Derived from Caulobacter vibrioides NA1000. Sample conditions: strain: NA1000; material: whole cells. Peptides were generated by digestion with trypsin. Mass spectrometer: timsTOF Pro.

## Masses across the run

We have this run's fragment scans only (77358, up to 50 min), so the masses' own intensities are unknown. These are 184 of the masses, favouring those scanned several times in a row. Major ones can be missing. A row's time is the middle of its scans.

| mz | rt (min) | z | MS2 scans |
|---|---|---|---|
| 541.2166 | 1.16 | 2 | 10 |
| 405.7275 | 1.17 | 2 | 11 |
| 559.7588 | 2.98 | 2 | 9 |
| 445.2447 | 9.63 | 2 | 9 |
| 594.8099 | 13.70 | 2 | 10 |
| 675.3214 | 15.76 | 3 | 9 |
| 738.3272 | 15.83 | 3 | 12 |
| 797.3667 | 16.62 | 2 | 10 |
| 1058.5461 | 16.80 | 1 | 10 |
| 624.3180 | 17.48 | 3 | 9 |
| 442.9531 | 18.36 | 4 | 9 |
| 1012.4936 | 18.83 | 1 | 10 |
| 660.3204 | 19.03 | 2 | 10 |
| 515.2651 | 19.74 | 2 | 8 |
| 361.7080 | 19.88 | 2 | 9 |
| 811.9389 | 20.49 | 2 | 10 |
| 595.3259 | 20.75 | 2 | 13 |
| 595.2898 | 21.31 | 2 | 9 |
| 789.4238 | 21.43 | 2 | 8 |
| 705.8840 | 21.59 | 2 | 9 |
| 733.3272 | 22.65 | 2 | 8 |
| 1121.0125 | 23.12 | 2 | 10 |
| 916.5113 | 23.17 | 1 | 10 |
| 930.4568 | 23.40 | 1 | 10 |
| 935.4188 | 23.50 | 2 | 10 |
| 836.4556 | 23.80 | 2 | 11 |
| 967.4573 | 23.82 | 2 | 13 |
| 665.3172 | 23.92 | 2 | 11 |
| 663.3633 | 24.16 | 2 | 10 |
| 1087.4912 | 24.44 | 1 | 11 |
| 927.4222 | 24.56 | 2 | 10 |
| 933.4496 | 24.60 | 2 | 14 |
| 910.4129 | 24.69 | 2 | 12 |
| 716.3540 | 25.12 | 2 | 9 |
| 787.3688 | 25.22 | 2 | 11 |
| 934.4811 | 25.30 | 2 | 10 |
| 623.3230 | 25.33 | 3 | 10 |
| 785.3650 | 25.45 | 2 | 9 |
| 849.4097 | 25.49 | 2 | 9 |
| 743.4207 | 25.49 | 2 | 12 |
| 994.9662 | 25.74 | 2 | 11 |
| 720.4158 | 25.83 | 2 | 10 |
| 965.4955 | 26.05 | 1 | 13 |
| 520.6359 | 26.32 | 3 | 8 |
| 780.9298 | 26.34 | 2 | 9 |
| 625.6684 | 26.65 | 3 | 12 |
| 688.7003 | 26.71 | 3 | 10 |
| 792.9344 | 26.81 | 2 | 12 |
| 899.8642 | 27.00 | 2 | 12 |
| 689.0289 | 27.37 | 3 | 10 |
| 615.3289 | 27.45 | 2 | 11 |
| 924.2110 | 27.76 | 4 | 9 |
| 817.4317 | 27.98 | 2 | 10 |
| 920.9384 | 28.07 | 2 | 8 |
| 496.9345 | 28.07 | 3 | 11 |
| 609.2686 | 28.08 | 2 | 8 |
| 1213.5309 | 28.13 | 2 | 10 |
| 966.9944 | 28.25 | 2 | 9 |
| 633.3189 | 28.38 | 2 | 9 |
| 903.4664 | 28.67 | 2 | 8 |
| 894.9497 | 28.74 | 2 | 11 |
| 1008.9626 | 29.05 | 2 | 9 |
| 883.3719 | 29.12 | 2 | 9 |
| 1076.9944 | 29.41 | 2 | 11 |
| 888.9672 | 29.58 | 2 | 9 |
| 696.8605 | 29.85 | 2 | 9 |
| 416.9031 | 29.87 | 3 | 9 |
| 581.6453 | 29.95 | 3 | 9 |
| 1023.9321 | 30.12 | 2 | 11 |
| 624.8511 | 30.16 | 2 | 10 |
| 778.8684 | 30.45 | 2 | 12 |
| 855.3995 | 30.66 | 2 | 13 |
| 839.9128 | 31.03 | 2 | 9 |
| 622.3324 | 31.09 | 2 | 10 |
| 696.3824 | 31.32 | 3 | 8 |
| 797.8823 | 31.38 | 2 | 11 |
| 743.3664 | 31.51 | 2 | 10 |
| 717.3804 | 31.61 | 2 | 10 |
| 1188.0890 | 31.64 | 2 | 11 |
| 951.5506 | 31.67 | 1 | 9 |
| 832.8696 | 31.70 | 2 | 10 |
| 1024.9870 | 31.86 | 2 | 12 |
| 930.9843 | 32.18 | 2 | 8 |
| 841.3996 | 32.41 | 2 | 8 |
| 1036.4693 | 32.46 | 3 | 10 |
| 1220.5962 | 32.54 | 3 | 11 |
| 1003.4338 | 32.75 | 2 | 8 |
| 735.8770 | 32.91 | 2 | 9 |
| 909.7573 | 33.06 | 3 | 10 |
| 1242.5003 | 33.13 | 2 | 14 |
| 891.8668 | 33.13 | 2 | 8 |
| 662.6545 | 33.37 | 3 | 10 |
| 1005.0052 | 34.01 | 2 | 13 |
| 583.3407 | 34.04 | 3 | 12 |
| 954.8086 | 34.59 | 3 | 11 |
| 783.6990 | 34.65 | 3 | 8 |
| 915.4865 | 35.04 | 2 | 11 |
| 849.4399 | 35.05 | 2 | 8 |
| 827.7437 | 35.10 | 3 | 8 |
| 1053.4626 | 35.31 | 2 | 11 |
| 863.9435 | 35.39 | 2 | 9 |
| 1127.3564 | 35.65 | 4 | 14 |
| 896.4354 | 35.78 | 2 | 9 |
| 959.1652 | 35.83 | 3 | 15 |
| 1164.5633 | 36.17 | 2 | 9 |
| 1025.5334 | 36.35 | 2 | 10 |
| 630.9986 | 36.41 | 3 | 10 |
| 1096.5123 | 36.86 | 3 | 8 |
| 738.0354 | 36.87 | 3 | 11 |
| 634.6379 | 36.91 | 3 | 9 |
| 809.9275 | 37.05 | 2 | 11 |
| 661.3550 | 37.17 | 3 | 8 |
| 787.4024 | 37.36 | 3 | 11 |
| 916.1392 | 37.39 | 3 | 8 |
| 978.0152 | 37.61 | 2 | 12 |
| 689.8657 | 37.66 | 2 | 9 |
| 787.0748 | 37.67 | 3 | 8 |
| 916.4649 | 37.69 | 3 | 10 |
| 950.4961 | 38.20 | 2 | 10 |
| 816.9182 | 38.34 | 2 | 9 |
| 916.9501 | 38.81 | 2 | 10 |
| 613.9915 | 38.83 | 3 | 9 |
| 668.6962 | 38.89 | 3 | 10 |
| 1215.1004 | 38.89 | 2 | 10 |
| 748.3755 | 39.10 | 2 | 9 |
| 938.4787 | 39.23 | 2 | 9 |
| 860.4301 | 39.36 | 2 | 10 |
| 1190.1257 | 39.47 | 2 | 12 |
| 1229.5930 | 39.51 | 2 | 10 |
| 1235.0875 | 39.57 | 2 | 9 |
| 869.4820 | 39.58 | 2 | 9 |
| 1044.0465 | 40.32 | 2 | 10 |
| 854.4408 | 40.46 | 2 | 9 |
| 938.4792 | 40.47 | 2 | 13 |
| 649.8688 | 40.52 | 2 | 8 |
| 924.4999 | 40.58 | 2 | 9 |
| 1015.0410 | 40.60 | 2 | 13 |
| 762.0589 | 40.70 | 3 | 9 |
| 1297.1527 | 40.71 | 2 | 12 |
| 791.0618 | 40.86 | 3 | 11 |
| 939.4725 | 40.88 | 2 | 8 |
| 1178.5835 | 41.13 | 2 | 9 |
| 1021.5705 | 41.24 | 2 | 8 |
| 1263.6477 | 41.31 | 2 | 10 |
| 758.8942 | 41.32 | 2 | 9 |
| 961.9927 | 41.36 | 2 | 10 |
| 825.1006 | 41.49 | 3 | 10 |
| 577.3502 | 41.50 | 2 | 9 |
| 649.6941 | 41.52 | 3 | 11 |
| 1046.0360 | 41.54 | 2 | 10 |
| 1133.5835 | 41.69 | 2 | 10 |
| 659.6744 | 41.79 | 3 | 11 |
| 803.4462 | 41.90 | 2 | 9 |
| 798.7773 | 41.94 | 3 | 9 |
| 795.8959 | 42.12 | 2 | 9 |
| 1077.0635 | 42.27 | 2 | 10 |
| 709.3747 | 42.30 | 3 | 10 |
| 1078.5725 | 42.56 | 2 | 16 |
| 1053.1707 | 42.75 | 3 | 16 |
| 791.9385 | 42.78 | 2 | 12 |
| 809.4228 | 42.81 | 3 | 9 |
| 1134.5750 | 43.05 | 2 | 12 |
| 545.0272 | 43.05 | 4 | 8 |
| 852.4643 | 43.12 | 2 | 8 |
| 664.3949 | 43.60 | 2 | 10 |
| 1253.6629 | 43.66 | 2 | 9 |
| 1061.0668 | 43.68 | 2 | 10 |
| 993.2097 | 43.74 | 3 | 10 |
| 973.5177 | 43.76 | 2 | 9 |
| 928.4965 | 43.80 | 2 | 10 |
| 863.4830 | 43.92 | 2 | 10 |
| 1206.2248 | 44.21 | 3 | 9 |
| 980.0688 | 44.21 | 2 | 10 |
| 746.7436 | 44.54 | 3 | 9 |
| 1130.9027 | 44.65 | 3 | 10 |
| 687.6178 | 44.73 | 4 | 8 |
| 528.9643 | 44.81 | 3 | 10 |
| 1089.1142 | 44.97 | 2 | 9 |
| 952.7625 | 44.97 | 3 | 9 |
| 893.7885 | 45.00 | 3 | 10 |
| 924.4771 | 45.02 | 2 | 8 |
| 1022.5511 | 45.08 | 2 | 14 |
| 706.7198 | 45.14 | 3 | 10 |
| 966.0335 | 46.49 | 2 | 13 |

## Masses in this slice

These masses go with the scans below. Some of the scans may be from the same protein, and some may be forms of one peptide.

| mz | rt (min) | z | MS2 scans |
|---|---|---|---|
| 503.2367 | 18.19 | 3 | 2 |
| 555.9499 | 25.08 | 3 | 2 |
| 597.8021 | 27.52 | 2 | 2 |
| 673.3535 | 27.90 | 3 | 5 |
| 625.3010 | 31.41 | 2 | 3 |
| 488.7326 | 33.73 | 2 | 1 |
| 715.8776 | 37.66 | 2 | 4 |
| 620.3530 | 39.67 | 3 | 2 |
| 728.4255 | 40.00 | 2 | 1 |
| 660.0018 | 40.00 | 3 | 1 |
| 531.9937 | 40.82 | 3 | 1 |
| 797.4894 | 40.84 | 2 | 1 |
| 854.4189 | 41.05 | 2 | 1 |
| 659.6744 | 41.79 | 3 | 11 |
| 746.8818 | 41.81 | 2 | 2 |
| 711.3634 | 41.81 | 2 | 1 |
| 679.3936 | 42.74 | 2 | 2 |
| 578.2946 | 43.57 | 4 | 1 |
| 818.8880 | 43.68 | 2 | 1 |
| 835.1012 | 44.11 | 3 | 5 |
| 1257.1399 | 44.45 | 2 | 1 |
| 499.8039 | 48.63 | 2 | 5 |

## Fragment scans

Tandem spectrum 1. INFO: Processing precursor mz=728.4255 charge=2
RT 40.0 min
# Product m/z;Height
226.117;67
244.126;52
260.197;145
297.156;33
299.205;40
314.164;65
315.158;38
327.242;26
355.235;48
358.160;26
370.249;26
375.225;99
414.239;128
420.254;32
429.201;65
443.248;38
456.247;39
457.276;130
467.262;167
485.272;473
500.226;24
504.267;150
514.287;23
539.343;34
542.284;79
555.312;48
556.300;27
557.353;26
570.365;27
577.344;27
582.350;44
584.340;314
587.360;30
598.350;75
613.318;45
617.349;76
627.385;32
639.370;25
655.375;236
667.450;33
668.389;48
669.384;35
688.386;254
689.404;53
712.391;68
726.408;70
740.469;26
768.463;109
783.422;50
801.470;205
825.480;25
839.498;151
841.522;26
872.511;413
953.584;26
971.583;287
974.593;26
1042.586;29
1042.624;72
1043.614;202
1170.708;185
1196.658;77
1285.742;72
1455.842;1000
Ranking:
* GIDKAVAIAIEDIK: almost certain
Protein: Chaperonin GroEL (groEL, B8H163)
Peak assignments:
ion	m/z
y2	260.197
internal AVAI	355.235
internal IED	358.160
y3	375.225
b4	414.239
b9++	420.254
internal AIED	429.201
a5	457.276
b5-H2O	467.262
b5	485.272
y4	504.267
y11-NH3++	577.344
b6	584.340
y5	617.349
a7	627.385
b7	655.375
y6	688.386
a8	740.469
b8	768.463
y7	801.470
b9	839.498
y8	872.511
y9-H2O	953.584
y9	971.583
y10	1042.624
y11	1170.708
b12	1196.658
y12	1285.742
parent	1455.842

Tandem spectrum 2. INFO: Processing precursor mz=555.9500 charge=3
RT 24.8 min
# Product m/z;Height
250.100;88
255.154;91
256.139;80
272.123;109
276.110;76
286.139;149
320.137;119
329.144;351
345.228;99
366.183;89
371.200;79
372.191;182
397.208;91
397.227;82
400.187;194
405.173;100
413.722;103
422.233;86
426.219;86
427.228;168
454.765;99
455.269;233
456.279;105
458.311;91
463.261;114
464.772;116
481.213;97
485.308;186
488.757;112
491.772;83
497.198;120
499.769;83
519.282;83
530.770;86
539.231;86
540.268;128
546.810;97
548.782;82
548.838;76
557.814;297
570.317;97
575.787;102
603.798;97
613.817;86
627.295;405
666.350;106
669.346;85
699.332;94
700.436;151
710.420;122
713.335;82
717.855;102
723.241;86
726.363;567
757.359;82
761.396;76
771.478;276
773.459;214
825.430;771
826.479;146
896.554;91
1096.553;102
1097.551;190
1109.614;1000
Ranking:
* AAADIGADGVVVSNHGGR: highly likely
Protein: L-lactate dehydrogenase (lldD, B8H3Q5)
Peak assignments:
ion	m/z
internal DGV	272.123
internal DIG	286.139
b4	329.144
y4	426.219
y5	540.268
y11++	548.782
y12-NH3++	575.787
y13-H2O++	603.798
y6	627.295
y14++	669.346
b16++	717.855
y7	726.363
y8	825.430
y11	1096.553

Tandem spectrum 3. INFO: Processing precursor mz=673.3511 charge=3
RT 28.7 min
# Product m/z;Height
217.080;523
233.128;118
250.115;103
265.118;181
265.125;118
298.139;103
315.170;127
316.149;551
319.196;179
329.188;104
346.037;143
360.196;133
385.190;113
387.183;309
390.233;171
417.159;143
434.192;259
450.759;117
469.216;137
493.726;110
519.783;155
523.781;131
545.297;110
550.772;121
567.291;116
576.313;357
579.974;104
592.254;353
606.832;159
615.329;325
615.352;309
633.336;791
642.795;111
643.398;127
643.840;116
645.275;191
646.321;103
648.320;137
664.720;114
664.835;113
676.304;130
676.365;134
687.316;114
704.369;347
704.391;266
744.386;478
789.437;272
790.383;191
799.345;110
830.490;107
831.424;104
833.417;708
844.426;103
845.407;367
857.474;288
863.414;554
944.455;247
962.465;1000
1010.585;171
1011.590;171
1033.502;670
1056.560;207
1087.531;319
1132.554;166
Ranking:
* KVTTNAEIAQVGTISAN(deam)GDK: about even
Protein: Chaperonin GroEL (groEL, B8H163), if the peptide is right
Peak assignments:
ion	m/z
y4-NH3	417.159
y4	434.192
b10-H2O++	519.783
y6	592.254
b12++	606.832
b6	615.352
b7	744.386
y17++	845.407
b8	857.474
y9	863.414
y10-H2O	944.455
y10	962.465
b10	1056.560

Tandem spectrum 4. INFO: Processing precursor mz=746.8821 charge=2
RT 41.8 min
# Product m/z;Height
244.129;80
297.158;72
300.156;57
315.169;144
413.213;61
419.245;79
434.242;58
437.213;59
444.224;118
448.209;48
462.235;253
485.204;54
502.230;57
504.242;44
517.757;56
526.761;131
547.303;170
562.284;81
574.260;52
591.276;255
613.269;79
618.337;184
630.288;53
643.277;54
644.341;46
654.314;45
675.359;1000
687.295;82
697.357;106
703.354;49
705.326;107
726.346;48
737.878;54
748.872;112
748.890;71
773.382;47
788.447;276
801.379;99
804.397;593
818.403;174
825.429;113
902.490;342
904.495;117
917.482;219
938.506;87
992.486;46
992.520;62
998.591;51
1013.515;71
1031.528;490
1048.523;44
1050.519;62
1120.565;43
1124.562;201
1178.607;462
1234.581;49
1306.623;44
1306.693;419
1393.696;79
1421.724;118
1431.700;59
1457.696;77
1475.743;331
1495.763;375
Ranking:
* ADKFENLGAQMIR: almost certain
Protein: Chaperonin GroEL (groEL, B8H163)
Peak assignments:
ion	m/z
internal DK	244.129
b3-H2O	297.158
b3	315.169
y3	419.245
a4	434.242
b4-H2O	444.224
b4	462.235
internal FENL	504.242
y4	547.303
b5-NH3	574.260
b5	591.276
y5	618.337
y6	675.359
b6	705.326
parent-H2O++	737.878
y7	788.447
b7-NH3	801.379
b7	818.403
y8	902.490
y9-H2O	1013.515
y9	1031.528
y10	1178.607
y11	1306.693
y12	1421.724

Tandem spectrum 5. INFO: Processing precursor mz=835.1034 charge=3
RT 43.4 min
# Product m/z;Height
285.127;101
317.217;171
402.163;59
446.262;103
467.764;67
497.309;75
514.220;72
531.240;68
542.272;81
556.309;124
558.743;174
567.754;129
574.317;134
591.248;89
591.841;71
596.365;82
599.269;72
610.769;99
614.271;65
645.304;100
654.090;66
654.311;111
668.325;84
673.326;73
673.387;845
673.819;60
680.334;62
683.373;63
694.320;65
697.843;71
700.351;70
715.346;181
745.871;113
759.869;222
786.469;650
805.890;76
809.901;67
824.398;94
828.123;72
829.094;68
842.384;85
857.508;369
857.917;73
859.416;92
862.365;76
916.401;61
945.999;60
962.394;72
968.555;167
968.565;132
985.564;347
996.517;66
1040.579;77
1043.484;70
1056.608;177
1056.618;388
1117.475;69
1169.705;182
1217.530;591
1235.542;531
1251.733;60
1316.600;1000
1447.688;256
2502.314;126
Ranking:
* TN(deam)DKAGDGTTTATVLAQAIVQEGLK: highly likely
Protein: Chaperonin GroEL (groEL, B8H163)
Peak assignments:
ion	m/z
y3	317.217
y4	446.262
b5-NH3	514.220
b5	531.240
y5-H2O	556.309
b12-H2O++	558.743
b12++	567.754
y5	574.317
y6	673.387
b15-H2O++	715.346
b16++	759.869
y7	786.469
parent-H2O+++	829.094
y8	857.508
b18++	859.416
b10	962.394
y9-NH3	968.555
y9	985.564
y10	1056.608
b12-NH3	1117.475
y11	1169.705
b13-H2O	1217.530
b13	1235.542
y12-NH3	1251.733
b14-H2O	1316.600
b15	1447.688

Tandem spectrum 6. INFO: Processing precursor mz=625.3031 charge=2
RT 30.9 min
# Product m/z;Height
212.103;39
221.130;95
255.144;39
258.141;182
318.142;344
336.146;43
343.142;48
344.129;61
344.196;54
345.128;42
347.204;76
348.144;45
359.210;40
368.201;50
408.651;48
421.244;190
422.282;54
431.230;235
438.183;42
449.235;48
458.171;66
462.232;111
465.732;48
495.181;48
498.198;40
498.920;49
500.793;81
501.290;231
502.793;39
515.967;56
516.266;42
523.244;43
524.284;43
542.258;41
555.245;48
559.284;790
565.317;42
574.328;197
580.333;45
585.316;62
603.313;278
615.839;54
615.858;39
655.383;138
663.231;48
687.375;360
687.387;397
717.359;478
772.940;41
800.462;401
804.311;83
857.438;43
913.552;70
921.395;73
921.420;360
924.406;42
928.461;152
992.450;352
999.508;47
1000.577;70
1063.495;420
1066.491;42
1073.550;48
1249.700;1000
Ranking:
* SVAAGM(ox)NPMDLK: highly likely
Protein: Chaperonin GroEL (groEL, B8H163)
Peak assignments:
ion	m/z
b3	258.141
internal NPM	343.142
internal PMD	344.129
internal NPMD	458.171
y10-H2O++	523.244
y5-H2O	585.316
y5	603.313
y6	717.359
y8	921.420
y9	992.450
y10	1063.495
Probably co-isolated: TFSIIKPDATR (2+, m/z 624.85): y3 347.204, b4 449.235, y4 462.232, y5 559.284, y6 687.375, y7 800.462, y9 1000.577

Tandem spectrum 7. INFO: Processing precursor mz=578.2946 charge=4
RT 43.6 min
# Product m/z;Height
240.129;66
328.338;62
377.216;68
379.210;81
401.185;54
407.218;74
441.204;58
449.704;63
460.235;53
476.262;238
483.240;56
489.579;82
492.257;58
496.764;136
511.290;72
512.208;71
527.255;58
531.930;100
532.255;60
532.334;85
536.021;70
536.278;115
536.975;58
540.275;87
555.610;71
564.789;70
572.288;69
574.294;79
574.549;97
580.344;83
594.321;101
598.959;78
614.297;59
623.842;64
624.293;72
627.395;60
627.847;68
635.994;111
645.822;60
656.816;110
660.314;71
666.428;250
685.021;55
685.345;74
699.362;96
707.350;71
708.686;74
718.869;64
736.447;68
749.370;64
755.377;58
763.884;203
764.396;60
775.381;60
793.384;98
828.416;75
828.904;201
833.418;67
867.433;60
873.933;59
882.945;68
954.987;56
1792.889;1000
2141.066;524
Ranking:
* GLSFIHELTHIRDDEAPGFR: highly likely
Protein: Ceramide hydroxylase (cerH, A0A0H3C677)
Peak assignments:
ion	m/z
y3	379.210
y4	476.262
y16+++	635.994
y11++	656.816
y17+++	685.021
y12++	707.350
y13-NH3++	755.377
y13++	763.884
y14++	828.416
b15-NH3++	873.933
y15	1792.889

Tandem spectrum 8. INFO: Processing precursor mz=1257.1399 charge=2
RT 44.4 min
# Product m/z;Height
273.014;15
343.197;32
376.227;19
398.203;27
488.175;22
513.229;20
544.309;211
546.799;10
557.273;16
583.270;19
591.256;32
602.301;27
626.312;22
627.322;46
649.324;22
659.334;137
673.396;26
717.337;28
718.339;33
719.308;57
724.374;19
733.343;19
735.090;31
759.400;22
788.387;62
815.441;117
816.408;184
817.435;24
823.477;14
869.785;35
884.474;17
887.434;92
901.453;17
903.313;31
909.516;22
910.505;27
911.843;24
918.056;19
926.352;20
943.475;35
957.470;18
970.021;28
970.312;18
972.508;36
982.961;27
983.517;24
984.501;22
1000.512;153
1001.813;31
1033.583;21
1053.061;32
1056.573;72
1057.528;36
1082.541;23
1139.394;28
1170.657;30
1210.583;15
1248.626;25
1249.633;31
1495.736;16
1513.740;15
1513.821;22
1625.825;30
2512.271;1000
Ranking: unassigned

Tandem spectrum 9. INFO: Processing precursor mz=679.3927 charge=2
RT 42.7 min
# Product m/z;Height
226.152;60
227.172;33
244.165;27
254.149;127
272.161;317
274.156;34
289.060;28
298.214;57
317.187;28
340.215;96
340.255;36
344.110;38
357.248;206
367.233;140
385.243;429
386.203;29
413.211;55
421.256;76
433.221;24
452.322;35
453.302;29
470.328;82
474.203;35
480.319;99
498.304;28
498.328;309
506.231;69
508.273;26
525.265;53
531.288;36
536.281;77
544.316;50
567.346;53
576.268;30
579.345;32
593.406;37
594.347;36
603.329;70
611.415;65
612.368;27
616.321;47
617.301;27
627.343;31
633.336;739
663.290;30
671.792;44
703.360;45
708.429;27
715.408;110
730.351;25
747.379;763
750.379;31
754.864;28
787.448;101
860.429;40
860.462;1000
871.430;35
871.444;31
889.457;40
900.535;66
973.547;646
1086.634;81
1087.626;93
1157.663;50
Ranking:
* LSALIINPDFVR: almost certain
Protein: Ceramide hydroxylase (cerH, A0A0H3C677)
Peak assignments:
ion	m/z
a3	244.165
b3-H2O	254.149
b3	272.161
internal ALI	298.214
a4	357.248
b4-H2O	367.233
b4	385.243
y3	421.256
b5-H2O	480.319
b5	498.328
y4	536.281
y10++	579.345
b6-H2O	593.406
b6	611.415
y5	633.336
b7-NH3	708.429
y6-NH3	730.351
y6	747.379
y7	860.462
y8	973.547
y9	1086.634
y10	1157.663

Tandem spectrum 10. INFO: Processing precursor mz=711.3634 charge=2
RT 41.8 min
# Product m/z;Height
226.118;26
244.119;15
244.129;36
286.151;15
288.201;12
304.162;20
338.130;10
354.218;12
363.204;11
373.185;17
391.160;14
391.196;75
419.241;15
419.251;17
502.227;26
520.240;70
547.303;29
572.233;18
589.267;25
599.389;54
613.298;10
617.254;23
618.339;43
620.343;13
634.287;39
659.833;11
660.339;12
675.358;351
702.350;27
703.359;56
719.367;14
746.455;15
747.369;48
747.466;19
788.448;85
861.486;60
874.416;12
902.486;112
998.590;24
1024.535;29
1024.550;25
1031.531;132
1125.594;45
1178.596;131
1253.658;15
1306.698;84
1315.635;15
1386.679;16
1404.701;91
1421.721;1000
Compared with scan 4, this peptide measures about 71.04 Da lighter. Shared peaks include scan 4's y4, y5, y6, y7, y8, y9, y10 and y11. Moved by the same mass: scan 4's b3 to 244.129 (b2 here), b4 to 391.196 (b3 here), b5 to 520.240 (b4 here), b6 to 634.287 (b5 here), b7 to 747.369 (b6 here).
Ranking:
* DKFENLGAQMIR: almost certain
Protein: Chaperonin GroEL (groEL, B8H163)
Peak assignments:
ion	m/z
b2-H2O	226.118
b2	244.129
y2	288.201
a3	363.204
b3-H2O	373.185
internal FEN	391.160
b3	391.196
y3	419.241
b4-H2O	502.227
b4	520.240
y4	547.303
b5-NH3	617.254
y5	618.339
b5	634.287
y6	675.358
parent-H2O++	702.350
a6	719.367
b6	747.369
y7	788.448
y8	902.486
y9	1031.531
y10	1178.596
y11	1306.698
parent	1421.721

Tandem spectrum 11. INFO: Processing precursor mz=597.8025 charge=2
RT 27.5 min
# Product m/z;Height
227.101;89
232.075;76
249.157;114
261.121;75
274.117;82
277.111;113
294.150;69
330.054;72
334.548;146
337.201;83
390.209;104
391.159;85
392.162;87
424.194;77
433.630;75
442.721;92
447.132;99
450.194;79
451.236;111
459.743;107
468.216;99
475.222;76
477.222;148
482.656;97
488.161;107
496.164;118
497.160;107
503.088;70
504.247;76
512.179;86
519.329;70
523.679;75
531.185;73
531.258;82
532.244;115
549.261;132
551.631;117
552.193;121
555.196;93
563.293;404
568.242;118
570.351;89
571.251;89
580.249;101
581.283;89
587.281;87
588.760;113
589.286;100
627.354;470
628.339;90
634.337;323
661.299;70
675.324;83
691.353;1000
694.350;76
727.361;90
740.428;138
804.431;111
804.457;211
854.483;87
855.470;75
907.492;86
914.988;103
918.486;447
Ranking:
* FENLGAQM(ox)IR: almost certain
Protein: Chaperonin GroEL (groEL, B8H163)
Peak assignments:
ion	m/z
b3	391.159
y8-NH3++	451.236
y8++	459.743
b4	504.247
y4	563.293
parent-NH3++	589.286
y6-CH4SO	627.354
y5	634.337
y6	691.353
y7	804.431
y8-CH4SO	854.483
y8	918.486

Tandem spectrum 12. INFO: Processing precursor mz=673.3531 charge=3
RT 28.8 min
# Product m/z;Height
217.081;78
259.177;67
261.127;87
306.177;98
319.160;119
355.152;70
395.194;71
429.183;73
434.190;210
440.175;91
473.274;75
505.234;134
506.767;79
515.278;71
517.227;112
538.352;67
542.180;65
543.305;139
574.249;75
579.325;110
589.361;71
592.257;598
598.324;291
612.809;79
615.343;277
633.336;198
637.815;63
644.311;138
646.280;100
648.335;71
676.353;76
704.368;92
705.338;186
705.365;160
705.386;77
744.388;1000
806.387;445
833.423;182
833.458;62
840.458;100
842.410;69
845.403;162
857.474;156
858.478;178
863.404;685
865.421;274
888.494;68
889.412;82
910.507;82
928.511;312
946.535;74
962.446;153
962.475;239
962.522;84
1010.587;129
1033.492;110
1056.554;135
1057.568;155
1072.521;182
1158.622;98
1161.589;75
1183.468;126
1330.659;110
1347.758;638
Ranking:
* KVTTNAEIAQVGTISAN(deam)GDK: almost certain
Protein: Chaperonin GroEL (groEL, B8H163)
Peak assignments:
ion	m/z
y3	319.160
y4	434.190
y5	505.234
y6-H2O	574.249
y6	592.257
b6-NH3	598.324
b6	615.343
y7	705.338
b14-NH3++	705.386
b7	744.388
y8	806.387
b8-NH3	840.458
y17++	845.403
b8	857.474
y9	863.404
b9-H2O	910.507
b9	928.511
y10	962.475
b10	1056.554
y11-H2O	1072.521
y12	1161.589

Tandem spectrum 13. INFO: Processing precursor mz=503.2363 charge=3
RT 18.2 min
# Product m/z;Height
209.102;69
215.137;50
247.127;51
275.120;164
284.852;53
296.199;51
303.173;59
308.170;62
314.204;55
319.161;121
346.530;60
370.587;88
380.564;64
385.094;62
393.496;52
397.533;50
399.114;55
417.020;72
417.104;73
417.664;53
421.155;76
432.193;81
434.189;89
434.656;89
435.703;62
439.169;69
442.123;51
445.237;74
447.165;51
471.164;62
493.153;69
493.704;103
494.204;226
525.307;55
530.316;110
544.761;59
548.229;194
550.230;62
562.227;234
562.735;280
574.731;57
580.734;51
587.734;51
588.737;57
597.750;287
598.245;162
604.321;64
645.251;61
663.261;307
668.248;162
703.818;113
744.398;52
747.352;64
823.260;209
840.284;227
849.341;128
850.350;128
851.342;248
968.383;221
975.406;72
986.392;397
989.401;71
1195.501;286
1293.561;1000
Ranking:
* TLVAHHWDNDGDK: almost certain
Protein: Ceramide hydroxylase (cerH, A0A0H3C677)
Peak assignments:
ion	m/z
internal AH	209.102
b2	215.137
b3-H2O	296.199
internal VAH	308.170
b3	314.204
y3	319.161
y4	434.189
internal HWD	439.169
y8++	493.704
y5	548.229
y9++	562.227
y10-H2O++	588.737
y10++	597.750
y6-H2O	645.251
y6	663.261
y12++	703.818
y7	849.341
y7 M+1	850.350
y8-H2O	968.383
y8	986.392
y11	1293.561

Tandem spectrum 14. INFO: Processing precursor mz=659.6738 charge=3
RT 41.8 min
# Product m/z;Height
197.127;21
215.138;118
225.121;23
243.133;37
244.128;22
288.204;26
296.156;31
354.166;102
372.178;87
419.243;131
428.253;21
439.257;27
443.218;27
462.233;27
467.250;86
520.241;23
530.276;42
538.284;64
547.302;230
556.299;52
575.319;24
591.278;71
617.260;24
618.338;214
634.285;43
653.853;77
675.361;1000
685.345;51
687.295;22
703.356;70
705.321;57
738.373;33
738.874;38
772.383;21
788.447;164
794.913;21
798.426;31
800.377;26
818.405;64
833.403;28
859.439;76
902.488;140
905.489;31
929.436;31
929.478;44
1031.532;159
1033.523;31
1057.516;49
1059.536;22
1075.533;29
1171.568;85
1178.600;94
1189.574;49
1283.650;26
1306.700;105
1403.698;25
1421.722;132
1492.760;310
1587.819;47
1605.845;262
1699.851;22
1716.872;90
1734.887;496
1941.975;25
Compared with scan 4, this peptide measures about 484.25 Da heavier. Recurring here: scan 4's y5, y6, y7, y8, y9, y10, y11 and y12. Moved by the same mass: that scan's b5 to 1075.533 (b9 here), b6 to 1189.574 (b10 here).
Ranking:
* EIELADKFENLGAQMIR: almost certain
Protein: Chaperonin GroEL (groEL, B8H163)
Peak assignments:
ion	m/z
a2	215.138
b2-H2O	225.121
b2	243.133
internal DK	244.128
y2	288.204
b3-H2O	354.166
b3	372.178
y3	419.243
internal LADK	428.253
internal ADKF	462.233
b4-H2O	467.250
internal DKFE	520.241
y4-NH3	530.276
b5-H2O	538.284
y4	547.302
b5	556.299
y5	618.338
y11++	653.853
y6	675.361
y13-NH3++	738.373
y13-NH3++ M+1	738.874
y7	788.447
y14-NH3++	794.913
y15-NH3++	859.439
y8	902.488
y9	1031.532
b9-H2O	1057.516
b9	1075.533
b10-H2O	1171.568
y10	1178.600
b10	1189.574
y11	1306.700
y12	1421.722
y13	1492.760
y14-H2O	1587.819
y14	1605.845
y15-H2O	1716.872
y15	1734.887

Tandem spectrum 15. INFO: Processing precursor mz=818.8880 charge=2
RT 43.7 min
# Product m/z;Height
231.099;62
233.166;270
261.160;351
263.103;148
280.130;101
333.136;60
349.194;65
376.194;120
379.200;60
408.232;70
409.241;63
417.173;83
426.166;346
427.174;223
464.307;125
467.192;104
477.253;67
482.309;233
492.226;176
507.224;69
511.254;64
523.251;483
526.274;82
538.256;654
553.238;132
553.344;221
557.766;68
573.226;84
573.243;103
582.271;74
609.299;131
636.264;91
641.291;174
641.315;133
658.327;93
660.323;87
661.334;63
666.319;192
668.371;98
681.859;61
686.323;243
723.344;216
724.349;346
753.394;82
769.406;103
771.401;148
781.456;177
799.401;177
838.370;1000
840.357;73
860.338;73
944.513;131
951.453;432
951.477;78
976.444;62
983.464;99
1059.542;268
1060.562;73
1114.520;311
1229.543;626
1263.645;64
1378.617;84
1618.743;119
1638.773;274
Ranking:
* FLFDYIDGGAYAER: almost certain
Protein: L-lactate dehydrogenase (lldD, B8H3Q5)
Peak assignments:
ion	m/z
a2	233.166
b2	261.160
internal FD	263.103
b3	408.232
internal FDY	426.166
b4	523.251
y4	538.256
y10++	557.766
y5	609.299
a5	658.327
y6	666.319
b5	686.323
y7	723.344
b6	799.401
y8	838.370
y9	951.453
y10	1114.520
y11	1229.543

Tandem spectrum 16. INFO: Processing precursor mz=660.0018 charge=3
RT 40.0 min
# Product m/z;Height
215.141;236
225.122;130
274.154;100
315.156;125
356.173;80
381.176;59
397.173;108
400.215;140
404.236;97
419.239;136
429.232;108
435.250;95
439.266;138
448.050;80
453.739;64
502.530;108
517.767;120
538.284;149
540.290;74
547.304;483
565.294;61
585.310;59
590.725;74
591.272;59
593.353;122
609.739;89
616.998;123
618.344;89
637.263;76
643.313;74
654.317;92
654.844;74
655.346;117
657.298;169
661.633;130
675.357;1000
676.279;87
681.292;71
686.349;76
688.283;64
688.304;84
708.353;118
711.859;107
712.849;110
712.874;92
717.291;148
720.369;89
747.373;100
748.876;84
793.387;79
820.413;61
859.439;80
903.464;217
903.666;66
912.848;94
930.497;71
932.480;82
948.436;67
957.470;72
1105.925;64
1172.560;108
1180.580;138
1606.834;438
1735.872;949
Compared with scan 14, this peptide measures about 0.98 Da heavier. Recurring here: scan 14's y3, y4, y5 and y6. Shifted by that mass: that scan's y8 to 903.464, y14 to 1606.834, y15 to 1735.872.
Ranking:
* EIELADKFEN(deam)LGAQMIR: almost certain
Protein: Chaperonin GroEL (groEL, B8H163)
Peak assignments:
ion	m/z
a2	215.141
b2-H2O	225.122
y4++	274.154
b7++	400.215
y3	419.239
b5-H2O	538.284
y4	547.304
y5	618.344
b11-H2O++	643.313
parent-NH3+++	654.317
y6	675.357
y12++	711.859
y13++	747.373
y15-H2O++	859.439
y8	903.464
b10-H2O	1172.560
y14	1606.834
y15	1735.872

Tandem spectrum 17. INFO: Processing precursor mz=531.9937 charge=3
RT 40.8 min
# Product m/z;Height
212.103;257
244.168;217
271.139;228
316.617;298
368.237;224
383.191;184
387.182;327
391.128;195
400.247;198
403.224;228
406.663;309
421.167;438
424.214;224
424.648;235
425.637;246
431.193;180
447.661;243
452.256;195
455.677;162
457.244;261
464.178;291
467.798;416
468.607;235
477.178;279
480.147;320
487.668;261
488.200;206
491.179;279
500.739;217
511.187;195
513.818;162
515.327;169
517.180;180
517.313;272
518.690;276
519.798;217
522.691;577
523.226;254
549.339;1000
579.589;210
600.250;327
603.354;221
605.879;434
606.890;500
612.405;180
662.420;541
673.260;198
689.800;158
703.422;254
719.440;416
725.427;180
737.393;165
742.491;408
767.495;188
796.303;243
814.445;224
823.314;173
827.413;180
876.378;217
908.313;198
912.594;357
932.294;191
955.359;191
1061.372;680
Ranking:
* GVNILANAVKVTLGPK: almost certain
Protein: Chaperonin GroEL (groEL, B8H163)
Peak assignments:
ion	m/z
y2	244.168
b3	271.139
y10++	513.818
y5	515.327
y11++	549.339
y12++	605.879
y13++	662.420
y14++	719.440
y7	742.491
y9	912.594

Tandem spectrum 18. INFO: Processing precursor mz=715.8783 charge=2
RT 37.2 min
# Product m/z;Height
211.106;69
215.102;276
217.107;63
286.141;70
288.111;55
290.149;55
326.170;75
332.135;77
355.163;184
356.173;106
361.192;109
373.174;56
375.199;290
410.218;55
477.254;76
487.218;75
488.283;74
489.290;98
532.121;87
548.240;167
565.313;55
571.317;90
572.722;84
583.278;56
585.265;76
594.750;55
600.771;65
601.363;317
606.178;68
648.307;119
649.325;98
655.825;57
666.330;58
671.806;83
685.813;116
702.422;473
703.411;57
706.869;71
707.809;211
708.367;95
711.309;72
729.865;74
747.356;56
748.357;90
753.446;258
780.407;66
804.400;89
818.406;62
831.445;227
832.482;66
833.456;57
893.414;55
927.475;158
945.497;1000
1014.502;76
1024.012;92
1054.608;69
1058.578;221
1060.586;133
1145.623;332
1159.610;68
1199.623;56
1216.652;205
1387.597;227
Ranking:
* DVASINETILAER: almost certain
Protein: L-lactate dehydrogenase (lldD, B8H3Q5)
Peak assignments:
ion	m/z
b2	215.102
b3	286.141
b4-H2O	355.163
b4	373.174
y3	375.199
y4	488.283
b6-NH3	583.278
y5	601.363
y6	702.422
parent-H2O++	706.869
y7	831.445
y8-H2O	927.475
y8	945.497
y9	1058.578
y10	1145.623
y11-NH3	1199.623
y11	1216.652

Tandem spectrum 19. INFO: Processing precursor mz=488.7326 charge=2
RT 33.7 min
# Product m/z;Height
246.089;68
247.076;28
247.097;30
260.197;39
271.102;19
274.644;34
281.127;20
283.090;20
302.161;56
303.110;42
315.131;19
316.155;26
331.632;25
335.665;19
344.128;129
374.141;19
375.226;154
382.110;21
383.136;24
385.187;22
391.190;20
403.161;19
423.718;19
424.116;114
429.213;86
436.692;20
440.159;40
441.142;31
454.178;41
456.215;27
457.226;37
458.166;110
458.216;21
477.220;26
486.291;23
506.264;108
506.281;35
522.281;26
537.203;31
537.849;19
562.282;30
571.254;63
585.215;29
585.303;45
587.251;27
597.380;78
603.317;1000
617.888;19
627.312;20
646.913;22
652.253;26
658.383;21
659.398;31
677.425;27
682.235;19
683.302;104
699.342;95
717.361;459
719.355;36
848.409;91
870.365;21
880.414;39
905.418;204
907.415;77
Ranking:
* AGMNPMDLK: almost certain
Protein: Chaperonin GroEL (groEL, B8H163)
Peak assignments:
ion	m/z
internal MN	246.089
internal MD	247.076
y2	260.197
y5++	302.161
internal GMN	303.110
internal PMD	344.128
y3	375.226
b5-NH3	454.178
y4	506.264
b6-NH3	585.215
y5-H2O	585.303
y5	603.317
y6-H2O	699.342
y6	717.361
y7	848.409
y8	905.418

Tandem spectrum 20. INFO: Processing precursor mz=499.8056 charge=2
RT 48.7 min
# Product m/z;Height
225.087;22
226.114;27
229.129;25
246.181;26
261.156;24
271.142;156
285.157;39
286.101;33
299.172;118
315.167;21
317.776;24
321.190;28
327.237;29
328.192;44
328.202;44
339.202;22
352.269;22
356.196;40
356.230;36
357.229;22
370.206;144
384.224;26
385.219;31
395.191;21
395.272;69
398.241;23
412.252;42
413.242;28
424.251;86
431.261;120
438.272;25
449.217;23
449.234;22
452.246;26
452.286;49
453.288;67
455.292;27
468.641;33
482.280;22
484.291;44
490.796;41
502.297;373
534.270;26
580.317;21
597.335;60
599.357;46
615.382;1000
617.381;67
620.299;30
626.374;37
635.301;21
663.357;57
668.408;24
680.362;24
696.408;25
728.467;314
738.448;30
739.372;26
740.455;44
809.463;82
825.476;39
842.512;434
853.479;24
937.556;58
Ranking:
* GVNILANAVK: almost certain
Protein: Chaperonin GroEL (groEL, B8H163)
Peak assignments:
ion	m/z
y2	246.181
b3	271.142
internal NAV	285.157
internal LAN	299.172
internal ANAV	356.196
a4	356.230
internal LANA	370.206
b4	384.224
y8-NH3++	413.242
y4	431.261
parent-H2O++	490.796
y5	502.297
y6	615.382
y7	728.467
y8-NH3	825.476
y8	842.512

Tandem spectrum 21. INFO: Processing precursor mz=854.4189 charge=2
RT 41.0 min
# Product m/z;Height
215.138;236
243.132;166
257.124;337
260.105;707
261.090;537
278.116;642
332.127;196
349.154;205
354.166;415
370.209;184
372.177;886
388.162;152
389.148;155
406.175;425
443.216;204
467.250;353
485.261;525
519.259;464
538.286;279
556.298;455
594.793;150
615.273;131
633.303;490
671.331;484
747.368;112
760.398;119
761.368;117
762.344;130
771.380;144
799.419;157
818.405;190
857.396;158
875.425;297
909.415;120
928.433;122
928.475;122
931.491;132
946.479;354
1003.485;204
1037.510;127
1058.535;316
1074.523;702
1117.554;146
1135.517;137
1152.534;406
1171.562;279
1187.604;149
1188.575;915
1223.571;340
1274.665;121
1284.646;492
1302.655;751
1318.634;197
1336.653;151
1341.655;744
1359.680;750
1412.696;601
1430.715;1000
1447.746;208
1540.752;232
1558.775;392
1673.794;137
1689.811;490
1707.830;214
Against scan 14, the neutral mass is about 269.18 Da lighter. Recurring here: scan 14's b2, b3 and b5. Shifted by that mass: that scan's y5 to 349.154 (y3 here), y6 to 406.175 (y4 here), y7 to 519.259 (y5 here), y8 to 633.303 (y6 here), y9 to 762.344 (y7 here).
Ranking:
* EIELADKFENLGAQM: almost certain
Protein: Chaperonin GroEL (groEL, B8H163)
Peak assignments:
ion	m/z
a2	215.138
b2	243.132
internal GAQ	257.124
y2-H2O	260.105
y2-NH3	261.090
y2	278.116
y3-NH3	332.127
y3	349.154
b3-H2O	354.166
internal LGAQ	370.209
b3	372.177
y4-H2O	388.162
y4-NH3	389.148
y4	406.175
b4-H2O	467.250
b4	485.261
y5	519.259
b5-H2O	538.286
b5	556.298
y6	633.303
b6	671.331
y7	762.344
b14-NH3++	771.380
b7	799.419
y8	909.415
b8-H2O	928.475
b8	946.479
y9	1037.510
y10-NH3	1135.517
y10	1152.534
b10-H2O	1171.562
y11	1223.571
a11	1274.665
b11-H2O	1284.646
b11	1302.655
y12-H2O	1318.634
y12	1336.653
b12	1359.680
b13-H2O	1412.696
b13	1430.715
b14-H2O	1540.752
b14	1558.775
parent	1707.830

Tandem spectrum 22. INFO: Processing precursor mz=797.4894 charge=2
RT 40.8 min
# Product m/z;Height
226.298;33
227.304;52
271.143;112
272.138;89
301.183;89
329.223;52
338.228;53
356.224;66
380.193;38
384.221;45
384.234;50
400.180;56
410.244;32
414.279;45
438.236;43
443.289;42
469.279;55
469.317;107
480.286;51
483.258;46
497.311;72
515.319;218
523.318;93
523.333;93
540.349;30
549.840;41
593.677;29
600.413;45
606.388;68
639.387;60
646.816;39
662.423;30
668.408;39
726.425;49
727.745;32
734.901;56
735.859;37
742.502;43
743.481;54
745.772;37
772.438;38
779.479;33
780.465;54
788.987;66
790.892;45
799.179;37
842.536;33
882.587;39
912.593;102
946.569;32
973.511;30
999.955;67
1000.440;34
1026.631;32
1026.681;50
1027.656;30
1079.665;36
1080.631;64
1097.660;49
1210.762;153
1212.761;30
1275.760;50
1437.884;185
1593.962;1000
Same neutral mass as scan 17, at another charge and at about the same time. Recurring here: scan 17's b3, y5, y9 and y13++.
Ranking:
* GVNILANAVKVTLGPK: almost certain
Protein: Chaperonin GroEL (groEL, B8H163)
Peak assignments:
ion	m/z
b3	271.143
y3	301.183
b4	384.221
y4	414.279
a5	469.317
b5-NH3	480.286
b5	497.311
y5	515.319
y13++	662.423
parent-NH3++	788.987
y9	912.593
y10	1026.631
b11	1079.665
y11-NH3	1080.631
y11	1097.660
y12	1210.762
b13-H2O	1275.760
y14	1437.884

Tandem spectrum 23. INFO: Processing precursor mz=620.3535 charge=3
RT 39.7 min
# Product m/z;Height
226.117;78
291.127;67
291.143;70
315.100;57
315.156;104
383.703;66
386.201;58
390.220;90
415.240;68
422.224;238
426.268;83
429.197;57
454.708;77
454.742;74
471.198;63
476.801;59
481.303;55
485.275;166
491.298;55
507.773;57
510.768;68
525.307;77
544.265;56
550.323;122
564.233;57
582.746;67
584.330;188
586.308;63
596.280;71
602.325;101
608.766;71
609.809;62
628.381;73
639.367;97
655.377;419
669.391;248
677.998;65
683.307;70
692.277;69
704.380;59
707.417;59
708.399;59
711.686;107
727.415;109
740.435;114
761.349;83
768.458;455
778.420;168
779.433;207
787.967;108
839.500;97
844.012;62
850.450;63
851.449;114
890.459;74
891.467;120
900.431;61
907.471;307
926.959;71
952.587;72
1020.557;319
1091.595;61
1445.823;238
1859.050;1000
Compared with scan 1, this peptide measures about 403.20 Da heavier. Recurring here: that scan's b5, b6, b7, b8 and b9. Shifted by that mass: that scan's y3 to 778.420 (y7 here), y4 to 907.471 (y8 here), y5 to 1020.557 (y9 here), y6 to 1091.595 (y10 here), y10 to 1445.823 (y14 here).
Ranking:
* GIDKAVAIAIEDIKTSSK: almost certain
Protein: Chaperonin GroEL (groEL, B8H163)
Peak assignments:
ion	m/z
y4	422.224
internal AIED	429.197
b10++	476.801
b5	485.275
y15+++	525.307
y5	550.323
b6	584.330
b7	655.377
b8	768.458
y7	778.420
b9	839.500
y8-NH3	890.459
y8	907.471
b10	952.587
y9	1020.557
y10	1091.595
y14	1445.823
parent	1859.050

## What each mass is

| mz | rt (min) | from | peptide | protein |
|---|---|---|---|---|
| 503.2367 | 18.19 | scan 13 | TLVAHHWDNDGDK | cerH |
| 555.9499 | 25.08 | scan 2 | AAADIGADGVVVSNHGGR | lldD |
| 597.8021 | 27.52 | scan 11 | FENLGAQM(ox)IR | groEL |
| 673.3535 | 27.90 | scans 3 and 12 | KVTTNAEIAQVGTISAN(deam)GDK | groEL |
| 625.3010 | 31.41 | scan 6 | SVAAGM(ox)NPMDLK | groEL |
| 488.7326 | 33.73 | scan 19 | AGMNPMDLK | groEL |
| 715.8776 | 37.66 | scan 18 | DVASINETILAER | lldD |
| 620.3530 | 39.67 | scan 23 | GIDKAVAIAIEDIKTSSK | groEL |
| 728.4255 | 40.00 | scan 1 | GIDKAVAIAIEDIK | groEL |
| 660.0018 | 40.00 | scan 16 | EIELADKFEN(deam)LGAQMIR | groEL |
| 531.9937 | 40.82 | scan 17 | GVNILANAVKVTLGPK | groEL |
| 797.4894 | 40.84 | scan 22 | GVNILANAVKVTLGPK | groEL |
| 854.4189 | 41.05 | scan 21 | EIELADKFENLGAQM | groEL |
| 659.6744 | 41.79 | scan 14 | EIELADKFENLGAQMIR | groEL |
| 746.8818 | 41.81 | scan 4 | ADKFENLGAQMIR | groEL |
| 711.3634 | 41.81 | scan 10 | DKFENLGAQMIR | groEL |
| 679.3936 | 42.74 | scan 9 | LSALIINPDFVR | cerH |
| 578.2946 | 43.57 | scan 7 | GLSFIHELTHIRDDEAPGFR | cerH |
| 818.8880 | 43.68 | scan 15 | FLFDYIDGGAYAER | lldD |
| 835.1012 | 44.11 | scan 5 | TN(deam)DKAGDGTTTATVLAQAIVQEGLK | groEL |
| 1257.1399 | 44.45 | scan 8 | unknown | - |
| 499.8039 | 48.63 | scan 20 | GVNILANAVK | groEL |

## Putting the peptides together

- Scans 1, 4, 5, 6, 10, 11, 12, 14, 16, 17, 19, 20, 21, 22 and 23: 13 peptides of Chaperonin GroEL (groEL, B8H163). These scans cover residues 19-34, 59-75, 81-117 and 119-156 of its 547 residues. Scan 3 may belong here too.
- Scans 2, 15 and 18: 3 peptides of L-lactate dehydrogenase (lldD, B8H3Q5). These scans cover residues 20-33, 261-278 and 366-378 of its 383 residues.
- Scans 7, 9 and 13: 3 peptides of Ceramide hydroxylase (cerH, A0A0H3C677). These scans cover residues 70-89, 178-189 and 245-257 of its 351 residues.